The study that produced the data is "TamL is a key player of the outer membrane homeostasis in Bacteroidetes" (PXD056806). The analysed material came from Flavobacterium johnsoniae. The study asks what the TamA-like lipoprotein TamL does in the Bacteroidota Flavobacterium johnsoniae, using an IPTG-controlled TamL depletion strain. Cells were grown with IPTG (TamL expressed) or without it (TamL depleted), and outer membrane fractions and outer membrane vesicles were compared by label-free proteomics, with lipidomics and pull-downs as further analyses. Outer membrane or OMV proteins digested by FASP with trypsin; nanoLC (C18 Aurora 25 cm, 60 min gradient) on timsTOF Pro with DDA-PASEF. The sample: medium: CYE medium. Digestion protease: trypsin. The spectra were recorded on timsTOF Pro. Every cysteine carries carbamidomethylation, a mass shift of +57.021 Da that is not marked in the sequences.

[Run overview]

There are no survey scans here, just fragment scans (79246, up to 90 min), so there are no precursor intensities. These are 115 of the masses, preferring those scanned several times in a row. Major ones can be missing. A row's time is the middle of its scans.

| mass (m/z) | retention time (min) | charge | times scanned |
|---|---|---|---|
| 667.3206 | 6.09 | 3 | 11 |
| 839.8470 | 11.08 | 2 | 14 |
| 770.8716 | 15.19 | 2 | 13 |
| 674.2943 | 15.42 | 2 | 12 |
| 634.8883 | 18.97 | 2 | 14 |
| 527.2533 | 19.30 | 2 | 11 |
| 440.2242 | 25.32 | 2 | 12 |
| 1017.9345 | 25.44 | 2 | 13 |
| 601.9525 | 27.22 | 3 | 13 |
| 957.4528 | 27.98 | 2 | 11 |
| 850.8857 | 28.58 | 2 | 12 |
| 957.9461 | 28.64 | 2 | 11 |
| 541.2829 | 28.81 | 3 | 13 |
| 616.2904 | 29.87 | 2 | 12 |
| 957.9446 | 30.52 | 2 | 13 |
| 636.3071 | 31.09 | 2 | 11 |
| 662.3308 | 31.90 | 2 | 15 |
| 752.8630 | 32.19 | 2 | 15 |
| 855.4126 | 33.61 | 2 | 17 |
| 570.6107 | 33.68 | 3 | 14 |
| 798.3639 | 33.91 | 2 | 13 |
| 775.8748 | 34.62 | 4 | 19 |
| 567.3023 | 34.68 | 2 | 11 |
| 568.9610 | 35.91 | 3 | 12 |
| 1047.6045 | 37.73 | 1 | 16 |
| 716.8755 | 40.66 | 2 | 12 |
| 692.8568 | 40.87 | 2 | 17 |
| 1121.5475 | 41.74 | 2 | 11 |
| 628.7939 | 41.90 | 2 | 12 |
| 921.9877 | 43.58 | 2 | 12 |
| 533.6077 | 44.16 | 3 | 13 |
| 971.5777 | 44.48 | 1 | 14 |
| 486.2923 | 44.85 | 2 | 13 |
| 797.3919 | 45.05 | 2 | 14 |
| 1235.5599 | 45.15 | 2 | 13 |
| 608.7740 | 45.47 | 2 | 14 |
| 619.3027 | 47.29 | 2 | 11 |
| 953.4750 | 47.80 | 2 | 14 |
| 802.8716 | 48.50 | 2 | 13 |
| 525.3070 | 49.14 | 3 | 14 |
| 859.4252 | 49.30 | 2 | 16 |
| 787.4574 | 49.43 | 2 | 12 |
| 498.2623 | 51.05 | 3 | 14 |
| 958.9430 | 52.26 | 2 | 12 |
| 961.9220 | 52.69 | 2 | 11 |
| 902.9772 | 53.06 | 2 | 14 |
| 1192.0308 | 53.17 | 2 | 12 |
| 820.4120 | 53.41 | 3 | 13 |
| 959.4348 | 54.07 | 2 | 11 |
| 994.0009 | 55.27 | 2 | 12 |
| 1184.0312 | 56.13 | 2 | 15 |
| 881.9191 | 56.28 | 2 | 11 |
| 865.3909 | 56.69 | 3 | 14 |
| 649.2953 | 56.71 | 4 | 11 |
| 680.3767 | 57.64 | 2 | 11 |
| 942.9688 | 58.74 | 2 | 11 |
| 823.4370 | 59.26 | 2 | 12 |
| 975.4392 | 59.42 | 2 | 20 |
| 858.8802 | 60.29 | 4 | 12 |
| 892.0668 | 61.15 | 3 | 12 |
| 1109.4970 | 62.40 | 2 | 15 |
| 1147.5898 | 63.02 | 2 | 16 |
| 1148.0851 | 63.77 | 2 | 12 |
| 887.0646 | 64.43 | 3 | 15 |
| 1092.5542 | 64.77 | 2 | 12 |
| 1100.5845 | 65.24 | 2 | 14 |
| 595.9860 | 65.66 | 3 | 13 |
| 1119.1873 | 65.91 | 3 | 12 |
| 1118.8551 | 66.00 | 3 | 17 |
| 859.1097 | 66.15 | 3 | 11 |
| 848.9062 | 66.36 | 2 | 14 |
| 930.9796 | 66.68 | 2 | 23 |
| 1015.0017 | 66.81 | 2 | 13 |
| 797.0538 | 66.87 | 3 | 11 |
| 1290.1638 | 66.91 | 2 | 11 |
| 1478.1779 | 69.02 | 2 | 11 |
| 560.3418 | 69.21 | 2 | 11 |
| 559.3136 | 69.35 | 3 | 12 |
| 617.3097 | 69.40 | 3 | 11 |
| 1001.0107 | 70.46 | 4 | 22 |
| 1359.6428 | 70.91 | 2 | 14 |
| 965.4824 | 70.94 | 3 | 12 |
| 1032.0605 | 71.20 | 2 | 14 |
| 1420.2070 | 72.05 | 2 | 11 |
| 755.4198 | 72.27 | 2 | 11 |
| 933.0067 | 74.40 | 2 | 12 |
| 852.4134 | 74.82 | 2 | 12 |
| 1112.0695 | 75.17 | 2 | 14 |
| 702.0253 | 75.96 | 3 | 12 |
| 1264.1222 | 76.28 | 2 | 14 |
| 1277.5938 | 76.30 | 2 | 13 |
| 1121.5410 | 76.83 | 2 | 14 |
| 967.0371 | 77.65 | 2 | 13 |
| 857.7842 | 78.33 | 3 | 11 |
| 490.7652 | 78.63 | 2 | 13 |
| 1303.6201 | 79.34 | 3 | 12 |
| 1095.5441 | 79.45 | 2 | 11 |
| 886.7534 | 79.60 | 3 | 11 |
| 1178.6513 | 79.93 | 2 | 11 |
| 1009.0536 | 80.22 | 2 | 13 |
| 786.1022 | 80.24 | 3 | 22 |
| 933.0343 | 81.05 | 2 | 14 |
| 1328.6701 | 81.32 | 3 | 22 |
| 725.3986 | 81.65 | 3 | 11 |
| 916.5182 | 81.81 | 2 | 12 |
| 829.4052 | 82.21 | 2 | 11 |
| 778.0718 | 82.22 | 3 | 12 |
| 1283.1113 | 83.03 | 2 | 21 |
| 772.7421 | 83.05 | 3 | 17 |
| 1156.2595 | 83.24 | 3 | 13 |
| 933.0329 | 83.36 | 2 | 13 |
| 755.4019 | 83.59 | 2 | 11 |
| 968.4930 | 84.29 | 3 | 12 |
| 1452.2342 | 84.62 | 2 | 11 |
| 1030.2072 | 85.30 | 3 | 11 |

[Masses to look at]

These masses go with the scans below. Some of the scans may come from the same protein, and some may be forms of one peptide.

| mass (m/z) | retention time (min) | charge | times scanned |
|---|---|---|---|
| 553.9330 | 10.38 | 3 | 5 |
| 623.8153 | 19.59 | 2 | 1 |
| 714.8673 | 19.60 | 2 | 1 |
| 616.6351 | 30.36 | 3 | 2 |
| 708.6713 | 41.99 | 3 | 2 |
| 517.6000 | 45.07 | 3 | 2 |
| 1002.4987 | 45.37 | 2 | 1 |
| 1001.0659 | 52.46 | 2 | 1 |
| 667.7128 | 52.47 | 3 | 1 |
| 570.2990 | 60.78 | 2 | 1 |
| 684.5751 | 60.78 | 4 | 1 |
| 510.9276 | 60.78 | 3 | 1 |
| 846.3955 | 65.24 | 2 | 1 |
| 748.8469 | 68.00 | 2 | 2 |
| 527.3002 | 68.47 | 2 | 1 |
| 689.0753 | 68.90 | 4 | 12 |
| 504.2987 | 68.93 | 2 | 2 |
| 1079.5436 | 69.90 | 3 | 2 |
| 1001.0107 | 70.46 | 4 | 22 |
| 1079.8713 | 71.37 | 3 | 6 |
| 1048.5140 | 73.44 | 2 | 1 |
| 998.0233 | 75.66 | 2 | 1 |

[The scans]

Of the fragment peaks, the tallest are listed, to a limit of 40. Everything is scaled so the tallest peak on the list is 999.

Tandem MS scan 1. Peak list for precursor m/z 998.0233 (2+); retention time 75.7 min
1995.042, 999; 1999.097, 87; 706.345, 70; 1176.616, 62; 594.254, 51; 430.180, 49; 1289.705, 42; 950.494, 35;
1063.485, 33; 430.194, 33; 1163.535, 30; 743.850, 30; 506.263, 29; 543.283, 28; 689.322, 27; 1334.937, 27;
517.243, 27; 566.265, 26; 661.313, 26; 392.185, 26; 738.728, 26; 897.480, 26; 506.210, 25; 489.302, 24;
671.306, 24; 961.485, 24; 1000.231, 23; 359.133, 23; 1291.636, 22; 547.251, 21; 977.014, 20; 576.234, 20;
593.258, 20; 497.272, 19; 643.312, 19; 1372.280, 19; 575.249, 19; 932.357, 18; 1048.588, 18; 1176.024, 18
Peak labels:
mz,ion
430.194,b4
489.302,y4
575.249,b5-H2O
576.234,b5-NH3
593.258,b5
689.322,b6-NH3
706.345,b6
897.480,y15++
1163.535,b10
1176.616,y10
1289.705,y11
1995.042,prec
Possible sequences:
1) SNLDYLLENTPFVVDKK (probable)
Source protein: histidine kinase (Fjoh_0560, A5FMH3)

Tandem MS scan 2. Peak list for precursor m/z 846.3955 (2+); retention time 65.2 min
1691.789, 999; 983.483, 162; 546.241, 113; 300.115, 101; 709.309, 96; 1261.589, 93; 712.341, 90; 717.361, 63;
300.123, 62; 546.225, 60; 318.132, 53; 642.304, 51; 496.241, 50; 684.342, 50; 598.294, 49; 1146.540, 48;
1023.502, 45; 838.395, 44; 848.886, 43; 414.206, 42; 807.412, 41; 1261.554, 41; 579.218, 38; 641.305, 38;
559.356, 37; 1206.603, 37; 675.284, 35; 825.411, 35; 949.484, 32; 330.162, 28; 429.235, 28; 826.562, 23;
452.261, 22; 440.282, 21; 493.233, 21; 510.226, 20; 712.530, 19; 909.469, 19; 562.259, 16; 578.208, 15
Peak labels:
mz,ion
300.123,b3-H2O
318.132,b3
493.233,internal TIDY
546.241,b5
641.305,y6
709.309,b6
712.341,y7
807.412,y8-H2O
983.483,y10
1261.589,y12
1691.789,prec
Possible sequences:
1) SETIDYGTIAHNADGK (probable)
Source protein: DUF1573 domain-containing protein (Fjoh_1722, A5FJ62)

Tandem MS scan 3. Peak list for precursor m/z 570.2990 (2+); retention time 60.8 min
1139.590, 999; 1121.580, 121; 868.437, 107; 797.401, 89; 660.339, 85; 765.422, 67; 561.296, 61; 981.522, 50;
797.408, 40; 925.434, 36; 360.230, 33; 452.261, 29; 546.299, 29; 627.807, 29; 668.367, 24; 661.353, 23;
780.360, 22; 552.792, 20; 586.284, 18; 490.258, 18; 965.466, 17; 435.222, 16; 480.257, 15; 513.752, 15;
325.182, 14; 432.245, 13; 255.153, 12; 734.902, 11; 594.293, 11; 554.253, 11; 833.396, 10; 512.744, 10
Peak labels:
mz,ion
325.182,b4-H2O
360.230,y3
452.261,a5
480.257,b5
546.299,y5
561.296,prec-H2O++
594.293,b6
660.339,y6
780.360,b8
797.401,y7
868.437,y8
965.466,b10
981.522,y9
1139.590,prec
Possible sequences:
1) GTIAHNADGKR (secure)
Source protein: DUF1573 domain-containing protein (Fjoh_1722, A5FJ62)

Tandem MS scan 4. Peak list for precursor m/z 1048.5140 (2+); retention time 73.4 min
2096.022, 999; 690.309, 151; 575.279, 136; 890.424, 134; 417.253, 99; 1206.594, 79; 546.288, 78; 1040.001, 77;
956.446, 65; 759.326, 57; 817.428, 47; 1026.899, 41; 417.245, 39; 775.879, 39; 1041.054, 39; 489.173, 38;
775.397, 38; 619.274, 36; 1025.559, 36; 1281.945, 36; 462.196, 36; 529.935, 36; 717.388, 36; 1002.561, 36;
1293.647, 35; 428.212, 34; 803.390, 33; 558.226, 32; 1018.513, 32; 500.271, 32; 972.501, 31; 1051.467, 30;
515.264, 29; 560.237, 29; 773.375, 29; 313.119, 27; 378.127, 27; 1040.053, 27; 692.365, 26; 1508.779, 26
Peak labels:
mz,ion
378.127,internal DFD
417.245,y4
428.212,b4
462.196,internal AQDF
546.288,y5
575.279,b5
690.309,b6
775.397,a7
803.390,b7
817.428,y8
890.424,b8
956.446,y17++
1040.001,prec-NH3++
1206.594,y11
1293.647,y12
2096.022,prec
Possible sequences:
1) LAQDFDLSPYETVAENVGK (secure)
Source protein: ABC-type Fe3+/spermidine/putrescine transport systems, ATPase components (SAMN05444388_103240, A0A1M7DJL4)

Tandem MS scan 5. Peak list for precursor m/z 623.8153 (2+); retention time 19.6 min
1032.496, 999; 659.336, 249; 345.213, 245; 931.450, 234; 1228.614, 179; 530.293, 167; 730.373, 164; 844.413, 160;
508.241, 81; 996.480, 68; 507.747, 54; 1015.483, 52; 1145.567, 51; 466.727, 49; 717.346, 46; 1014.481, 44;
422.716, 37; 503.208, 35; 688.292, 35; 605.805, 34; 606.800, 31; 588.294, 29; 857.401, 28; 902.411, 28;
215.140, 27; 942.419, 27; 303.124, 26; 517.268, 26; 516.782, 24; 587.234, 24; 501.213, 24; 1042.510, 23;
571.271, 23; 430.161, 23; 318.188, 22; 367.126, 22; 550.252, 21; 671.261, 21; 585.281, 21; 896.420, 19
Peak labels:
mz,ion
215.140,b2
345.213,y3
422.716,y8++
507.747,y10-H2O++
508.241,y10-NH3++
517.268,b5
530.293,y5
571.271,b6-NH3
588.294,b6
659.336,y6
717.346,b7
730.373,y7
844.413,y8
902.411,b9
931.450,y9
1014.481,y10-H2O
1015.483,y10-NH3
1032.496,y10
1145.567,y11
Possible sequences:
1) TITSNAEGQPTK (secure)
Source protein: DUF1573 domain-containing protein (Fjoh_1722, A5FJ62)

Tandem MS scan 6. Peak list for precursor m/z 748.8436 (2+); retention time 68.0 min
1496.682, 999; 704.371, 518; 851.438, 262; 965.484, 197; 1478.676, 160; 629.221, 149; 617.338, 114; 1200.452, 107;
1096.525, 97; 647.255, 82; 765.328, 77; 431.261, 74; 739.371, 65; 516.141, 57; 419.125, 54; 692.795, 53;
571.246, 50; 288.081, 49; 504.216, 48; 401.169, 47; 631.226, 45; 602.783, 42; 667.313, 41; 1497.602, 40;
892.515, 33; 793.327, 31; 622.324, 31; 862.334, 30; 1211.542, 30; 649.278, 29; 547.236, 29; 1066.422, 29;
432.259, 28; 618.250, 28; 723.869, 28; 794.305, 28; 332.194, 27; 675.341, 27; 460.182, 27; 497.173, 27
Peak labels:
mz,ion
288.081,internal GDD
332.194,y3
401.169,b4
419.125,internal GDDM
431.261,y4
617.338,y5
629.221,b6-NH3
704.371,y6
765.328,a7
793.327,b7
851.438,y7
862.334,b8-H2O
965.484,y8
1066.422,b9
1096.525,y9
1211.542,y10
1496.682,prec
Possible sequences:
1) IGDDMNFSWVNAK (secure)
Source protein: Hypothetical lipoprotein (Fjoh_5000, A5F9X2)

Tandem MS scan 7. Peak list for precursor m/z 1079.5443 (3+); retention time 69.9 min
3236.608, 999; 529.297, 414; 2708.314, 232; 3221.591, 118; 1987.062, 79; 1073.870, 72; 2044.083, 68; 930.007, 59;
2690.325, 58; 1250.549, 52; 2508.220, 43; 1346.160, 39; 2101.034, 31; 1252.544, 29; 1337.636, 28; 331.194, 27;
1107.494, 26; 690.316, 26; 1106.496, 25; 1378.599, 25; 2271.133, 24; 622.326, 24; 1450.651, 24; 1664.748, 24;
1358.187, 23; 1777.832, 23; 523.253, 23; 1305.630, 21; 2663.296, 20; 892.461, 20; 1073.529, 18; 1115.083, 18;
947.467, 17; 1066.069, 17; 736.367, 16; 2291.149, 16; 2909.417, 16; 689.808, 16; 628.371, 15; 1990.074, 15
Peak labels:
mz,ion
331.194,y3
523.253,b4
529.297,y5
622.326,b5
628.371,y6
689.808,y13++
690.316,y13++ 13C
736.367,b6
930.007,b17++
1066.069,b20++
1073.529,prec-H2O+++
1073.870,prec-NH3+++
1106.496,y10
1107.494,y10 13C
1115.083,y21++
1250.549,y12
1346.160,b25-NH3++
1378.599,y13
1664.748,y16
1777.832,y17
1987.062,b18
2044.083,b19
2101.034,y20
2291.149,b21
2508.220,b23
2690.325,b25-H2O
2708.314,b25
3236.608,prec
Possible sequences:
1) EFVFVNNGTKPLIITNAQGSCGCTVPTSPK (secure)
Source protein: DUF1573 domain-containing protein (Fjoh_1722, A5FJ62)

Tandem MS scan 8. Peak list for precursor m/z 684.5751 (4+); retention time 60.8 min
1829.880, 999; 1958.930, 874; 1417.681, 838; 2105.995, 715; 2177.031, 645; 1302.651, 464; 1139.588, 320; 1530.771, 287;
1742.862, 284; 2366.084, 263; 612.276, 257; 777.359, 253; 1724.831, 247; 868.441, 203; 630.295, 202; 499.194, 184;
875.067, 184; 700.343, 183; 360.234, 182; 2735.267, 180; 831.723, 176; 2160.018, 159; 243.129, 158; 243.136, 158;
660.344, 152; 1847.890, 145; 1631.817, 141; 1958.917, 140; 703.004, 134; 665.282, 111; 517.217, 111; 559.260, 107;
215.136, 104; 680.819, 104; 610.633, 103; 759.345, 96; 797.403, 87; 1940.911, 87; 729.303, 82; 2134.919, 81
Peak labels:
mz,ion
215.136,a2
243.136,b2
360.234,y3
559.260,b6
610.633,y17+++
612.276,b7-H2O
630.295,b7
660.344,y6
700.343,y13-H2O++
759.345,b8-H2O
777.359,b8
797.403,y7
831.723,y24+++
868.441,y8
1139.588,y11
1302.651,y12
1417.681,y13
1530.771,y14
1631.817,y15
1742.862,y16-H2O
1829.880,y17
1940.911,y18-H2O
1958.917,y18
2105.995,y19
2160.018,y20-NH3
2177.031,y20
2735.267,prec
Possible sequences:
1) IEGAGMAFES[Dehydrated]ETIDYGTIAHNADGKR (outside chance)
2) IEGAGMAFE[Dehydrated]SETIDYGTIAHNADGKR (outside chance)
3) IEGAGMAFESET[Dehydrated]IDYGTIAHNADGKR (outside chance)
4) IEGAGMAFESE[Dehydrated]TIDYGTIAHNADGKR (outside chance)
Too few site-determining ions to place the modification firmly.
Source protein: DUF1573 domain-containing protein (Fjoh_1722, A5FJ62)

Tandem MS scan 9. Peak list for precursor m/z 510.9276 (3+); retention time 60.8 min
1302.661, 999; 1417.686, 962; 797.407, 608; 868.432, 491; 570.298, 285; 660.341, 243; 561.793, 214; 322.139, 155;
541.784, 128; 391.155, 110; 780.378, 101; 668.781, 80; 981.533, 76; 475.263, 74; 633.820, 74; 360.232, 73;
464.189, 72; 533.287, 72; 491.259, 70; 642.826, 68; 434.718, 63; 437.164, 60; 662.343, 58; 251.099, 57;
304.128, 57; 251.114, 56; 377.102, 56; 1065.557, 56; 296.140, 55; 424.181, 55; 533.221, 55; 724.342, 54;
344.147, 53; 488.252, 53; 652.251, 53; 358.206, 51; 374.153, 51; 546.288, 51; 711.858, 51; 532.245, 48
Against scan 3, the neutral mass is about 391.18 Da heavier. The peaks in common include that scan's y3, y6, y7, y8 and y9.
Peak labels:
mz,ion
304.128,internal YGT-H2O
322.139,internal YGT
360.232,y3
434.718,y8++
437.164,internal DYGT
475.263,y4
491.259,y9++
532.245,b5-H2O
541.784,y10++
561.793,y11-NH3++
570.298,y11++
642.826,y12-H2O++
660.341,y6
780.378,y7-NH3
797.407,y7
868.432,y8
981.533,y9
1065.557,y10-NH3
1302.661,y12
1417.686,y13
Possible sequences:
1) IDYGTIAHNADGKR (secure)
Source protein: DUF1573 domain-containing protein (Fjoh_1722, A5FJ62)

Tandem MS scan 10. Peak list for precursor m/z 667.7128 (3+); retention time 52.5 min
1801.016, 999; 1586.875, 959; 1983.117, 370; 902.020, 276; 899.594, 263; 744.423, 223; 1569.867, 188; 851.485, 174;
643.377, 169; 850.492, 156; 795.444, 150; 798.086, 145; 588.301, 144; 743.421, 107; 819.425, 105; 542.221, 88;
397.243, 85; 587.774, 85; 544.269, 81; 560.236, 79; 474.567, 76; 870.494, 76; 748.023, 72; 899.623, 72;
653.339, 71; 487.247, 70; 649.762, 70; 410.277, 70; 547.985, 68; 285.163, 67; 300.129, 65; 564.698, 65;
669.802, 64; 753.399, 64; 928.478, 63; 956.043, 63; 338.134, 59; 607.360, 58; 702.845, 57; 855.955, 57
Peak labels:
mz,ion
397.243,b4-H2O
607.360,y11++
743.421,y14++
850.492,y16++
899.594,y8
1569.867,y15-NH3
1586.875,y15
1801.016,y17
Possible sequences:
1) TVTITSNAEGQPTKVLTIK (probable)
Source protein: DUF1573 domain-containing protein (Fjoh_1722, A5FJ62)

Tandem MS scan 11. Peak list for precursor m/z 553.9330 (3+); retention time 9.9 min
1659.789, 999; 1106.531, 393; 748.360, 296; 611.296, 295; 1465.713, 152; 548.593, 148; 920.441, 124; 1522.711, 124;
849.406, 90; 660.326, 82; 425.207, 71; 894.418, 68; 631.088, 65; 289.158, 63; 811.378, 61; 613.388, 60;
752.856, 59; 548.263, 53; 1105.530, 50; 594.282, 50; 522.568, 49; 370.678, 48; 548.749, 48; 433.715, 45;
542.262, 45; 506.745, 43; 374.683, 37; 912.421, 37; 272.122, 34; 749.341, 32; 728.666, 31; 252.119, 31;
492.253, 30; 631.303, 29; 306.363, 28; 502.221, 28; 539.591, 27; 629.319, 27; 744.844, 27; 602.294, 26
Peak labels:
mz,ion
289.158,y2
370.678,b8++
374.683,y6++
425.207,y7++
548.263,prec-NH3+++
594.282,b7-H2O
611.296,y5
631.303,y12++
748.360,y6
752.856,y15-H2O++
811.378,b9
849.406,y7
894.418,b10-H2O
912.421,b10
920.441,y8
1105.530,y10
1106.531,b12
1465.713,y14
1522.711,y15
1659.789,prec
Possible sequences:
1) HGFGGVGQATHGQHNR (secure)
Source protein: Large ribosomal subunit protein uL3 (rplC, A5FMY1)

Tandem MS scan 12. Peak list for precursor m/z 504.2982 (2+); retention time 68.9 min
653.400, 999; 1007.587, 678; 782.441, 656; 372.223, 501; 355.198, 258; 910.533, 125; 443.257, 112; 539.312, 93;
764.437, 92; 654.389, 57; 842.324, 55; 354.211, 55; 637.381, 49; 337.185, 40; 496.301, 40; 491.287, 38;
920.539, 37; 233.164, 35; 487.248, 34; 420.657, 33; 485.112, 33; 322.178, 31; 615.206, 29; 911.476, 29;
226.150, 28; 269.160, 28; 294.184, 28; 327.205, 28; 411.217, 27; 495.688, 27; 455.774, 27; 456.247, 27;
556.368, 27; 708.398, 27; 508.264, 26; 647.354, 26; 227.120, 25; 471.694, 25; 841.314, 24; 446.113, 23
Peak labels:
mz,ion
327.205,y7++
337.185,b3-H2O
354.211,y4-H2O
355.198,b3
372.223,y4
443.257,y5
455.774,y9++
539.312,y6-NH3
653.400,y7
764.437,y8-H2O
782.441,y8
910.533,y9
1007.587,prec
Possible sequences:
1) PKEPIAPGAK (secure)
Source protein: DUF1573 domain-containing protein (Fjoh_1722, A5FJ62)

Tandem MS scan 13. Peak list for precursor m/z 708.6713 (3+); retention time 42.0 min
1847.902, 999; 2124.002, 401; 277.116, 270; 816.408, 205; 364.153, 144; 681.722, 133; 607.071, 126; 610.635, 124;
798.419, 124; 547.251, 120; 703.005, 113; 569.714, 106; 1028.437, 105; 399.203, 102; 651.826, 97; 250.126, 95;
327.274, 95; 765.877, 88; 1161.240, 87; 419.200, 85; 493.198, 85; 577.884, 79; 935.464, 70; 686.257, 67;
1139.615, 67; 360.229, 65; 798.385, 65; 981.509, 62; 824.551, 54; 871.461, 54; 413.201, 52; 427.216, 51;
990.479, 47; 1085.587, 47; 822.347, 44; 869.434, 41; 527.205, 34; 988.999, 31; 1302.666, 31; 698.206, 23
Peak labels:
mz,ion
277.116,b2
360.229,y3
364.153,b3
399.203,y7++
493.198,b4
651.826,y12++
703.005,prec-NH3+++
765.877,y14++
816.408,y15++
822.347,b7
981.509,y9
1302.666,y12
1847.902,y17
2124.002,prec
Possible sequences:
1) FESETIDYGTIAHNADGKR (probable)
Source protein: DUF1573 domain-containing protein (Fjoh_1722, A5FJ62)

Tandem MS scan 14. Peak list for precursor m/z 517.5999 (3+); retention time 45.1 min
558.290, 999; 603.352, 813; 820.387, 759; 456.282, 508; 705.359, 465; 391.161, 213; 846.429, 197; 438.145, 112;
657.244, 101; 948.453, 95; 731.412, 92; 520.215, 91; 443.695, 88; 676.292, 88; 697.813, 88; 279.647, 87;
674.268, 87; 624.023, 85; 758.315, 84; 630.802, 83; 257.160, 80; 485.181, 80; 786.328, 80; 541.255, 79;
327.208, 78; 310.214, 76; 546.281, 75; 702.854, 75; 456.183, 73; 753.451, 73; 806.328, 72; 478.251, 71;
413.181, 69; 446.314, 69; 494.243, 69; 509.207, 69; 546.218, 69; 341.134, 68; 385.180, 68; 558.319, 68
Peak labels:
mz,ion
257.160,y2-H2O
279.647,y5++
310.214,b3-NH3
391.161,internal FQD
456.282,b4
541.255,y5-NH3
558.290,y5
603.352,b5
702.854,b12++
705.359,y6
731.412,b6
820.387,y7
846.429,b7
948.453,y8
Possible sequences:
1) KVVEFQDFAT[Dehydrated]EQK (uncertain)
2) KVVEFQDFATE[Dehydrated]QK (outside chance)
Too few site-determining ions to place the modification firmly.
Source protein: Large ribosomal subunit protein uL3 (rplC, A5FMY1)

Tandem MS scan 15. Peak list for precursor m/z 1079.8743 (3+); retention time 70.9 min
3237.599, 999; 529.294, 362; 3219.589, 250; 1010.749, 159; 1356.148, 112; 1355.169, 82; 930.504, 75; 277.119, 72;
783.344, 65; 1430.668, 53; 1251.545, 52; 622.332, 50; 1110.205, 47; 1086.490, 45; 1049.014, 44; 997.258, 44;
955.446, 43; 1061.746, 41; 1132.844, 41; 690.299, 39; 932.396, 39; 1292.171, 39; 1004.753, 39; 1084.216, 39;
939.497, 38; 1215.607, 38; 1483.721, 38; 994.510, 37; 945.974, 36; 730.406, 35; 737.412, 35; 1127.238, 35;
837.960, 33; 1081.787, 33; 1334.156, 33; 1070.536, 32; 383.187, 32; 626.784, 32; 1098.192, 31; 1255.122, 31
Peak labels: none made
Possible sequences: not identified

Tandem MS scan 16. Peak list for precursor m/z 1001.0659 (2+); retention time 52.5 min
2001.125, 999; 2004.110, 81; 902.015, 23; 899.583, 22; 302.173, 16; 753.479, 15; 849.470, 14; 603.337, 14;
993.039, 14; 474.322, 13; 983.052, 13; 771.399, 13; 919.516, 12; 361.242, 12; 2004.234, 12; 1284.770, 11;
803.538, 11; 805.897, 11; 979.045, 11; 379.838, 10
Peak labels:
mz,ion
302.173,b3
361.242,y3
474.322,y4
603.337,b6
771.399,b8-NH3
899.583,y8
919.516,b18-NH3++
1284.770,y12
2001.125,prec
Possible sequences:
1) TVTITSNAEGQPTKVLTIK (probable)
Source protein: DUF1573 domain-containing protein (Fjoh_1722, A5FJ62)

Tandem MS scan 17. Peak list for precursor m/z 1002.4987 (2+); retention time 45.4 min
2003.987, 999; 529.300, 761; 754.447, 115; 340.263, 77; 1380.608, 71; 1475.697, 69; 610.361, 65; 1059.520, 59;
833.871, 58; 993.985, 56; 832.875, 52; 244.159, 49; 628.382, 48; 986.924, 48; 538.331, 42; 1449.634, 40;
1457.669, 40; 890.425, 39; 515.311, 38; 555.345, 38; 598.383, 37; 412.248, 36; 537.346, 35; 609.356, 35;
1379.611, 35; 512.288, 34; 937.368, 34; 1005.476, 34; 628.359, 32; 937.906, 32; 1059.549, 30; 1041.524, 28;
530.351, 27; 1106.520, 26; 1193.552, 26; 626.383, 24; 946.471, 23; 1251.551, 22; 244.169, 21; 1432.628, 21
Relative to scan 7, this peptide measures about 1232.63 Da lighter. Shared peaks include that scan's y5 and y6. Moved by the same mass: scan 7's b18 to 754.447 (b7 here), b25 to 1475.697 (b14 here).
Peak labels:
mz,ion
244.169,y2
340.263,b3
529.300,y5
537.346,b5-H2O
538.331,b5-NH3
555.345,b5
609.356,b6-NH3
610.361,y6-H2O
626.383,b6
628.359,y6
754.447,b7
832.875,y16++
946.471,y9
993.985,prec-NH3++
1041.524,b10-NH3
1193.552,y11
1432.628,y14-NH3
1449.634,y14
1457.669,b14-H2O
1475.697,b14
2003.987,prec
Possible sequences:
1) LIITNAQGSCGCTVPTSPK (secure)
Source protein: DUF1573 domain-containing protein (Fjoh_1722, A5FJ62)

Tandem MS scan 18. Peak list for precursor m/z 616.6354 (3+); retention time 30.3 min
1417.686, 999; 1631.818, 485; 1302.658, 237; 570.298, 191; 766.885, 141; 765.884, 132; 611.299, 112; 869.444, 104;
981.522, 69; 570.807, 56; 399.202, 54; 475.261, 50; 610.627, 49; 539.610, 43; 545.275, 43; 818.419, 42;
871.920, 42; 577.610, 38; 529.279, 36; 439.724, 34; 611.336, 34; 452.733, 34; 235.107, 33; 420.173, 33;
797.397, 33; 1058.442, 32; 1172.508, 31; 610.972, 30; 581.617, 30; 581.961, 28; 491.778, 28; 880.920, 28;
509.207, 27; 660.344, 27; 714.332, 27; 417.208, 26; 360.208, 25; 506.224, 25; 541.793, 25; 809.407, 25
Against scan 13, this peptide measures about 276.11 Da lighter. The peaks in common include scan 13's y7++, y9, y12 and y14++.
Peak labels:
mz,ion
399.202,y7++
475.261,y4
529.279,y5-NH3
541.793,y10++
570.298,y11++
610.627,prec-H2O+++
660.344,y6
765.884,y14++
797.397,y7
871.920,y16-H2O++
880.920,y16++
981.522,y9
1302.658,y12
1417.686,y13
1631.818,y15
Possible sequences:
1) SETIDYGTIAHNADGKR (secure)
Source protein: DUF1573 domain-containing protein (Fjoh_1722, A5FJ62)

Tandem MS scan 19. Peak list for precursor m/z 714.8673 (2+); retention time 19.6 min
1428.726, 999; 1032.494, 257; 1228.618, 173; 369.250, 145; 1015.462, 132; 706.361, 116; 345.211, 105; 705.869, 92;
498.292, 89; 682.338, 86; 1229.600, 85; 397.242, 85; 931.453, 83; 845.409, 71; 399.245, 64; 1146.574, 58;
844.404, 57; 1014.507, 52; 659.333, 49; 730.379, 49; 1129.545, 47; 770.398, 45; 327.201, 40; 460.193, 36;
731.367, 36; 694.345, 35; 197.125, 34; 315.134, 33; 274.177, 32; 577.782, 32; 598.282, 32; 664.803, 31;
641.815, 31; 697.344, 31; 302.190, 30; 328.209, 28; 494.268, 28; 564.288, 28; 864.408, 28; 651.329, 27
Relative to scan 5, the neutral mass is about 182.10 Da heavier. Recurring here: scan 5's y3, y6, y7, y8, y9 and y10. Moved by the same mass: scan 5's b2 to 397.242 (b4 here), b6 to 770.398 (b8 here).
Peak labels:
mz,ion
327.201,y3-H2O
345.211,y3
369.250,a4
397.242,b4
498.292,b5
564.288,y11-H2O++
659.333,y6
682.338,b7-NH3
705.869,prec-H2O++
706.361,prec-NH3++
730.379,y7
770.398,b8
844.404,y8
931.453,y9
1015.462,y10-NH3
1032.494,y10
1228.618,y12
1428.726,prec
Possible sequences:
1) TVT[Dehydrated]ITSNAEGQPTK (favoured)
2) T[Dehydrated]VTITSNAEGQPTK (outside chance)
Too few site-determining ions to place the modification firmly.
Source protein: DUF1573 domain-containing protein (Fjoh_1722, A5FJ62)

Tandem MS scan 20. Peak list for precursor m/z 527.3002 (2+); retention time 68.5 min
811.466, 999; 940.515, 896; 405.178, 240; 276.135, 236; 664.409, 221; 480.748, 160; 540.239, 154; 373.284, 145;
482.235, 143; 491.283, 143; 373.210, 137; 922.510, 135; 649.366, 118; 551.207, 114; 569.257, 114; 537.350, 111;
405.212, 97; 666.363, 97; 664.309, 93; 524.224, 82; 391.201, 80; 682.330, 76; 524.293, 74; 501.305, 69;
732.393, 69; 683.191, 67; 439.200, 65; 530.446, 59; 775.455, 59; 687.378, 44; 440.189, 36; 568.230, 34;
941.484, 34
Peak labels:
mz,ion
276.135,internal FQ
373.284,y3
405.178,internal EFQ
405.212,internal QYL
439.200,internal FQY
664.309,b5-NH3
664.409,y5
811.466,y6
922.510,y7-H2O
940.515,y7
Possible sequences:
1) IEFQYLIK (probable)
Source protein: histidine kinase (Fjoh_0560, A5FMH3)

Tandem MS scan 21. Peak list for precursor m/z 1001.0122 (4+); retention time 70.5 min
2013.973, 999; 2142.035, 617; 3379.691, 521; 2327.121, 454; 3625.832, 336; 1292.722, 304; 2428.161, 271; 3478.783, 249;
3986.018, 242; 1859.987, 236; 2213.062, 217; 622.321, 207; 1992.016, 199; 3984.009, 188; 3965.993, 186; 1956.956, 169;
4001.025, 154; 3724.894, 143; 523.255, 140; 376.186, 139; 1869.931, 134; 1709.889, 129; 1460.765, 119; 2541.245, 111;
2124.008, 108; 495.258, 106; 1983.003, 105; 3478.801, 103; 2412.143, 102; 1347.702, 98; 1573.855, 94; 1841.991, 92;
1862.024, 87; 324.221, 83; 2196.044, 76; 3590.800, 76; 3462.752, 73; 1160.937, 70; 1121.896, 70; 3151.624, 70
Peak labels:
mz,ion
376.186,b3
495.258,a4
523.255,b4
622.321,b5
1292.722,y13
1347.702,b12
1460.765,b13
1573.855,b14
1709.889,y17
1841.991,b17-H2O
1859.987,b17
1869.931,y18
1956.956,y19
2013.973,y20
2124.008,y21-H2O
2142.035,y21
2196.044,y22-NH3
2213.062,y22
2327.121,y23
2428.161,y24
2541.245,y25
3379.691,y33
3478.783,y34
3625.832,y35
3724.894,y36
4001.025,prec
Possible sequences:
1) EFVFVNN[Deamidated]GTKPLIITNAQGSCGCTVPTSPKEPIAPGAK (favoured)
2) EFVFVN[Deamidated]NGTKPLIITNAQGSCGCTVPTSPKEPIAPGAK (outside chance)
Too few site-determining ions to place the modification firmly.
Source protein: DUF1573 domain-containing protein (Fjoh_1722, A5FJ62), if the peptide is right

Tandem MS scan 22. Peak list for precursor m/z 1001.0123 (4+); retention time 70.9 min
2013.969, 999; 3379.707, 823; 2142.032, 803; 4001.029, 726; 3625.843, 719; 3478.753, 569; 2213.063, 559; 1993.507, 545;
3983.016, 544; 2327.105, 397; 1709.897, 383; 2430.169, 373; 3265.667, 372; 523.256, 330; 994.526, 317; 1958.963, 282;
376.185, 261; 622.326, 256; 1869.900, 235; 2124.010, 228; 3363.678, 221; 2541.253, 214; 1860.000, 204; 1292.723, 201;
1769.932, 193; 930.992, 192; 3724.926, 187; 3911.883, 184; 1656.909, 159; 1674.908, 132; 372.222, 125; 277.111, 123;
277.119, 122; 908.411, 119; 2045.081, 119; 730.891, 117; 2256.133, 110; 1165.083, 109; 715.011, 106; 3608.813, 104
Peak labels:
mz,ion
277.119,b2
372.222,y4
376.185,b3
523.256,b4
622.326,b5
730.891,b13++
908.411,b8
994.526,b18++
1292.723,y13
1656.909,b15-H2O
1674.908,b15
1709.897,y17
1860.000,b17
1869.900,y18
2013.969,y20
2045.081,b19
2124.010,y21-H2O
2142.032,y21
2213.063,y22
2327.105,y23
2541.253,y25
3265.667,y32
3379.707,y33
3478.753,y34
3608.813,y35-NH3
3625.843,y35
3724.926,y36
4001.029,prec
Possible sequences:
1) EFVFVNN[Deamidated]GTKPLIITNAQGSCGCTVPTSPKEPIAPGAK (favoured)
2) EFVFVN[Deamidated]NGTKPLIITNAQGSCGCTVPTSPKEPIAPGAK (outside chance)
Too few site-determining ions to place the modification firmly.
Source protein: DUF1573 domain-containing protein (Fjoh_1722, A5FJ62)

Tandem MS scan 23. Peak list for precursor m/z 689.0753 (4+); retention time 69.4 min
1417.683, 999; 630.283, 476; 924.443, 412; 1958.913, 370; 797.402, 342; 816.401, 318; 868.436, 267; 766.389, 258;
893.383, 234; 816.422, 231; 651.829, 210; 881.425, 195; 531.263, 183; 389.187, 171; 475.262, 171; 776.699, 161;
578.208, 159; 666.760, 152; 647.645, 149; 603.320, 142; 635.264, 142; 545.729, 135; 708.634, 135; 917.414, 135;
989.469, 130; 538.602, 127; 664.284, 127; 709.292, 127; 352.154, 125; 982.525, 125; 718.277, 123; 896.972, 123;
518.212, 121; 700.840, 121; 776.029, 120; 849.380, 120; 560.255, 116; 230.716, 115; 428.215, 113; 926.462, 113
Relative to scan 18, this peptide measures about 905.39 Da heavier. Recurring here: that scan's y4, y7 and y13.
Peak labels:
mz,ion
428.215,b5
475.262,y4
630.283,b7
651.829,y12++
700.840,y13-NH3++
776.029,y21+++
797.402,y7
816.401,y15++
868.436,y8
924.443,y17++
1417.683,y13
1958.913,y18-H2O
Possible sequences:
1) IEGAGMAFESETIDYGTIAHNADGKR (probable)
Source protein: DUF1573 domain-containing protein (Fjoh_1722, A5FJ62)

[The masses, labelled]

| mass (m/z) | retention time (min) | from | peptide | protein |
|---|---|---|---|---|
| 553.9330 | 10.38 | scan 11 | HGFGGVGQATHGQHNR | rplC |
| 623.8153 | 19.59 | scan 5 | TITSNAEGQPTK | DUF1573 domain-containing protein (A5FJ62) |
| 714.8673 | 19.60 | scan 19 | TVT[Dehydrated]ITSNAEGQPTK (site uncertain) | DUF1573 domain-containing protein (A5FJ62) |
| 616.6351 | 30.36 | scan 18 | SETIDYGTIAHNADGKR | DUF1573 domain-containing protein (A5FJ62) |
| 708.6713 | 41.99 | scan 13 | FESETIDYGTIAHNADGKR | DUF1573 domain-containing protein (A5FJ62) |
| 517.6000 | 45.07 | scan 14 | KVVEFQDFAT[Dehydrated]EQK (site uncertain) | rplC |
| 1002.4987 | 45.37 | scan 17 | LIITNAQGSCGCTVPTSPK | DUF1573 domain-containing protein (A5FJ62) |
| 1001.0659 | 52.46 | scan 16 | TVTITSNAEGQPTKVLTIK | DUF1573 domain-containing protein (A5FJ62) |
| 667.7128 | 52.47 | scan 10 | TVTITSNAEGQPTKVLTIK | DUF1573 domain-containing protein (A5FJ62) |
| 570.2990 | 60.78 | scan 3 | GTIAHNADGKR | DUF1573 domain-containing protein (A5FJ62) |
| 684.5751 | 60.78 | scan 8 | IEGAGMAFES[Dehydrated]ETIDYGTIAHNADGKR (site uncertain) | DUF1573 domain-containing protein (A5FJ62) |
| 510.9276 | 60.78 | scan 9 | IDYGTIAHNADGKR | DUF1573 domain-containing protein (A5FJ62) |
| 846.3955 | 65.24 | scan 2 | SETIDYGTIAHNADGK | DUF1573 domain-containing protein (A5FJ62) |
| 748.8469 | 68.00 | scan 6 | IGDDMNFSWVNAK | Hypothetical lipoprotein (A5F9X2) |
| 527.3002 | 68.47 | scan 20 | IEFQYLIK | histidine kinase (A5FMH3) |
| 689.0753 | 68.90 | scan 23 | IEGAGMAFESETIDYGTIAHNADGKR | DUF1573 domain-containing protein (A5FJ62) |
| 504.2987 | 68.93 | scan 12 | PKEPIAPGAK | DUF1573 domain-containing protein (A5FJ62) |
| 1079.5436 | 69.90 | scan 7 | EFVFVNNGTKPLIITNAQGSCGCTVPTSPK | DUF1573 domain-containing protein (A5FJ62) |
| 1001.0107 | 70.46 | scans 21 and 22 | EFVFVNN[Deamidated]GTKPLIITNAQGSCGCTVPTSPKEPIAPGAK (site uncertain) | DUF1573 domain-containing protein (A5FJ62) |
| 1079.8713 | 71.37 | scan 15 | no label | - |
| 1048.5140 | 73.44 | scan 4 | LAQDFDLSPYETVAENVGK | ABC-type Fe3+/spermidine/putrescine transport systems, ATPase components (A0A1M7DJL4) |
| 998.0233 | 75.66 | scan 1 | SNLDYLLENTPFVVDKK | histidine kinase (A5FMH3) |

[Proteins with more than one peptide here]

- Scans 1 and 20: 2 peptides of histidine kinase (Fjoh_0560, A5FMH3). These scans cover residues 317-333 and 556-563 of its 670 residues.
- Scans 2, 3, 5, 7, 8, 9, 10, 12, 13, 16, 17, 18, 19, 22 and 23: 13 peptides of DUF1573 domain-containing protein (Fjoh_1722, A5FJ62). These scans cover residues 36-99 and 117-135 of its 145 residues. Scan 21 may belong here too.
- Scans 11 and 14: 2 peptides of Large ribosomal subunit protein uL3 (rplC, A5FMY1). These scans cover residues 78-90 and 124-139 of its 205 residues.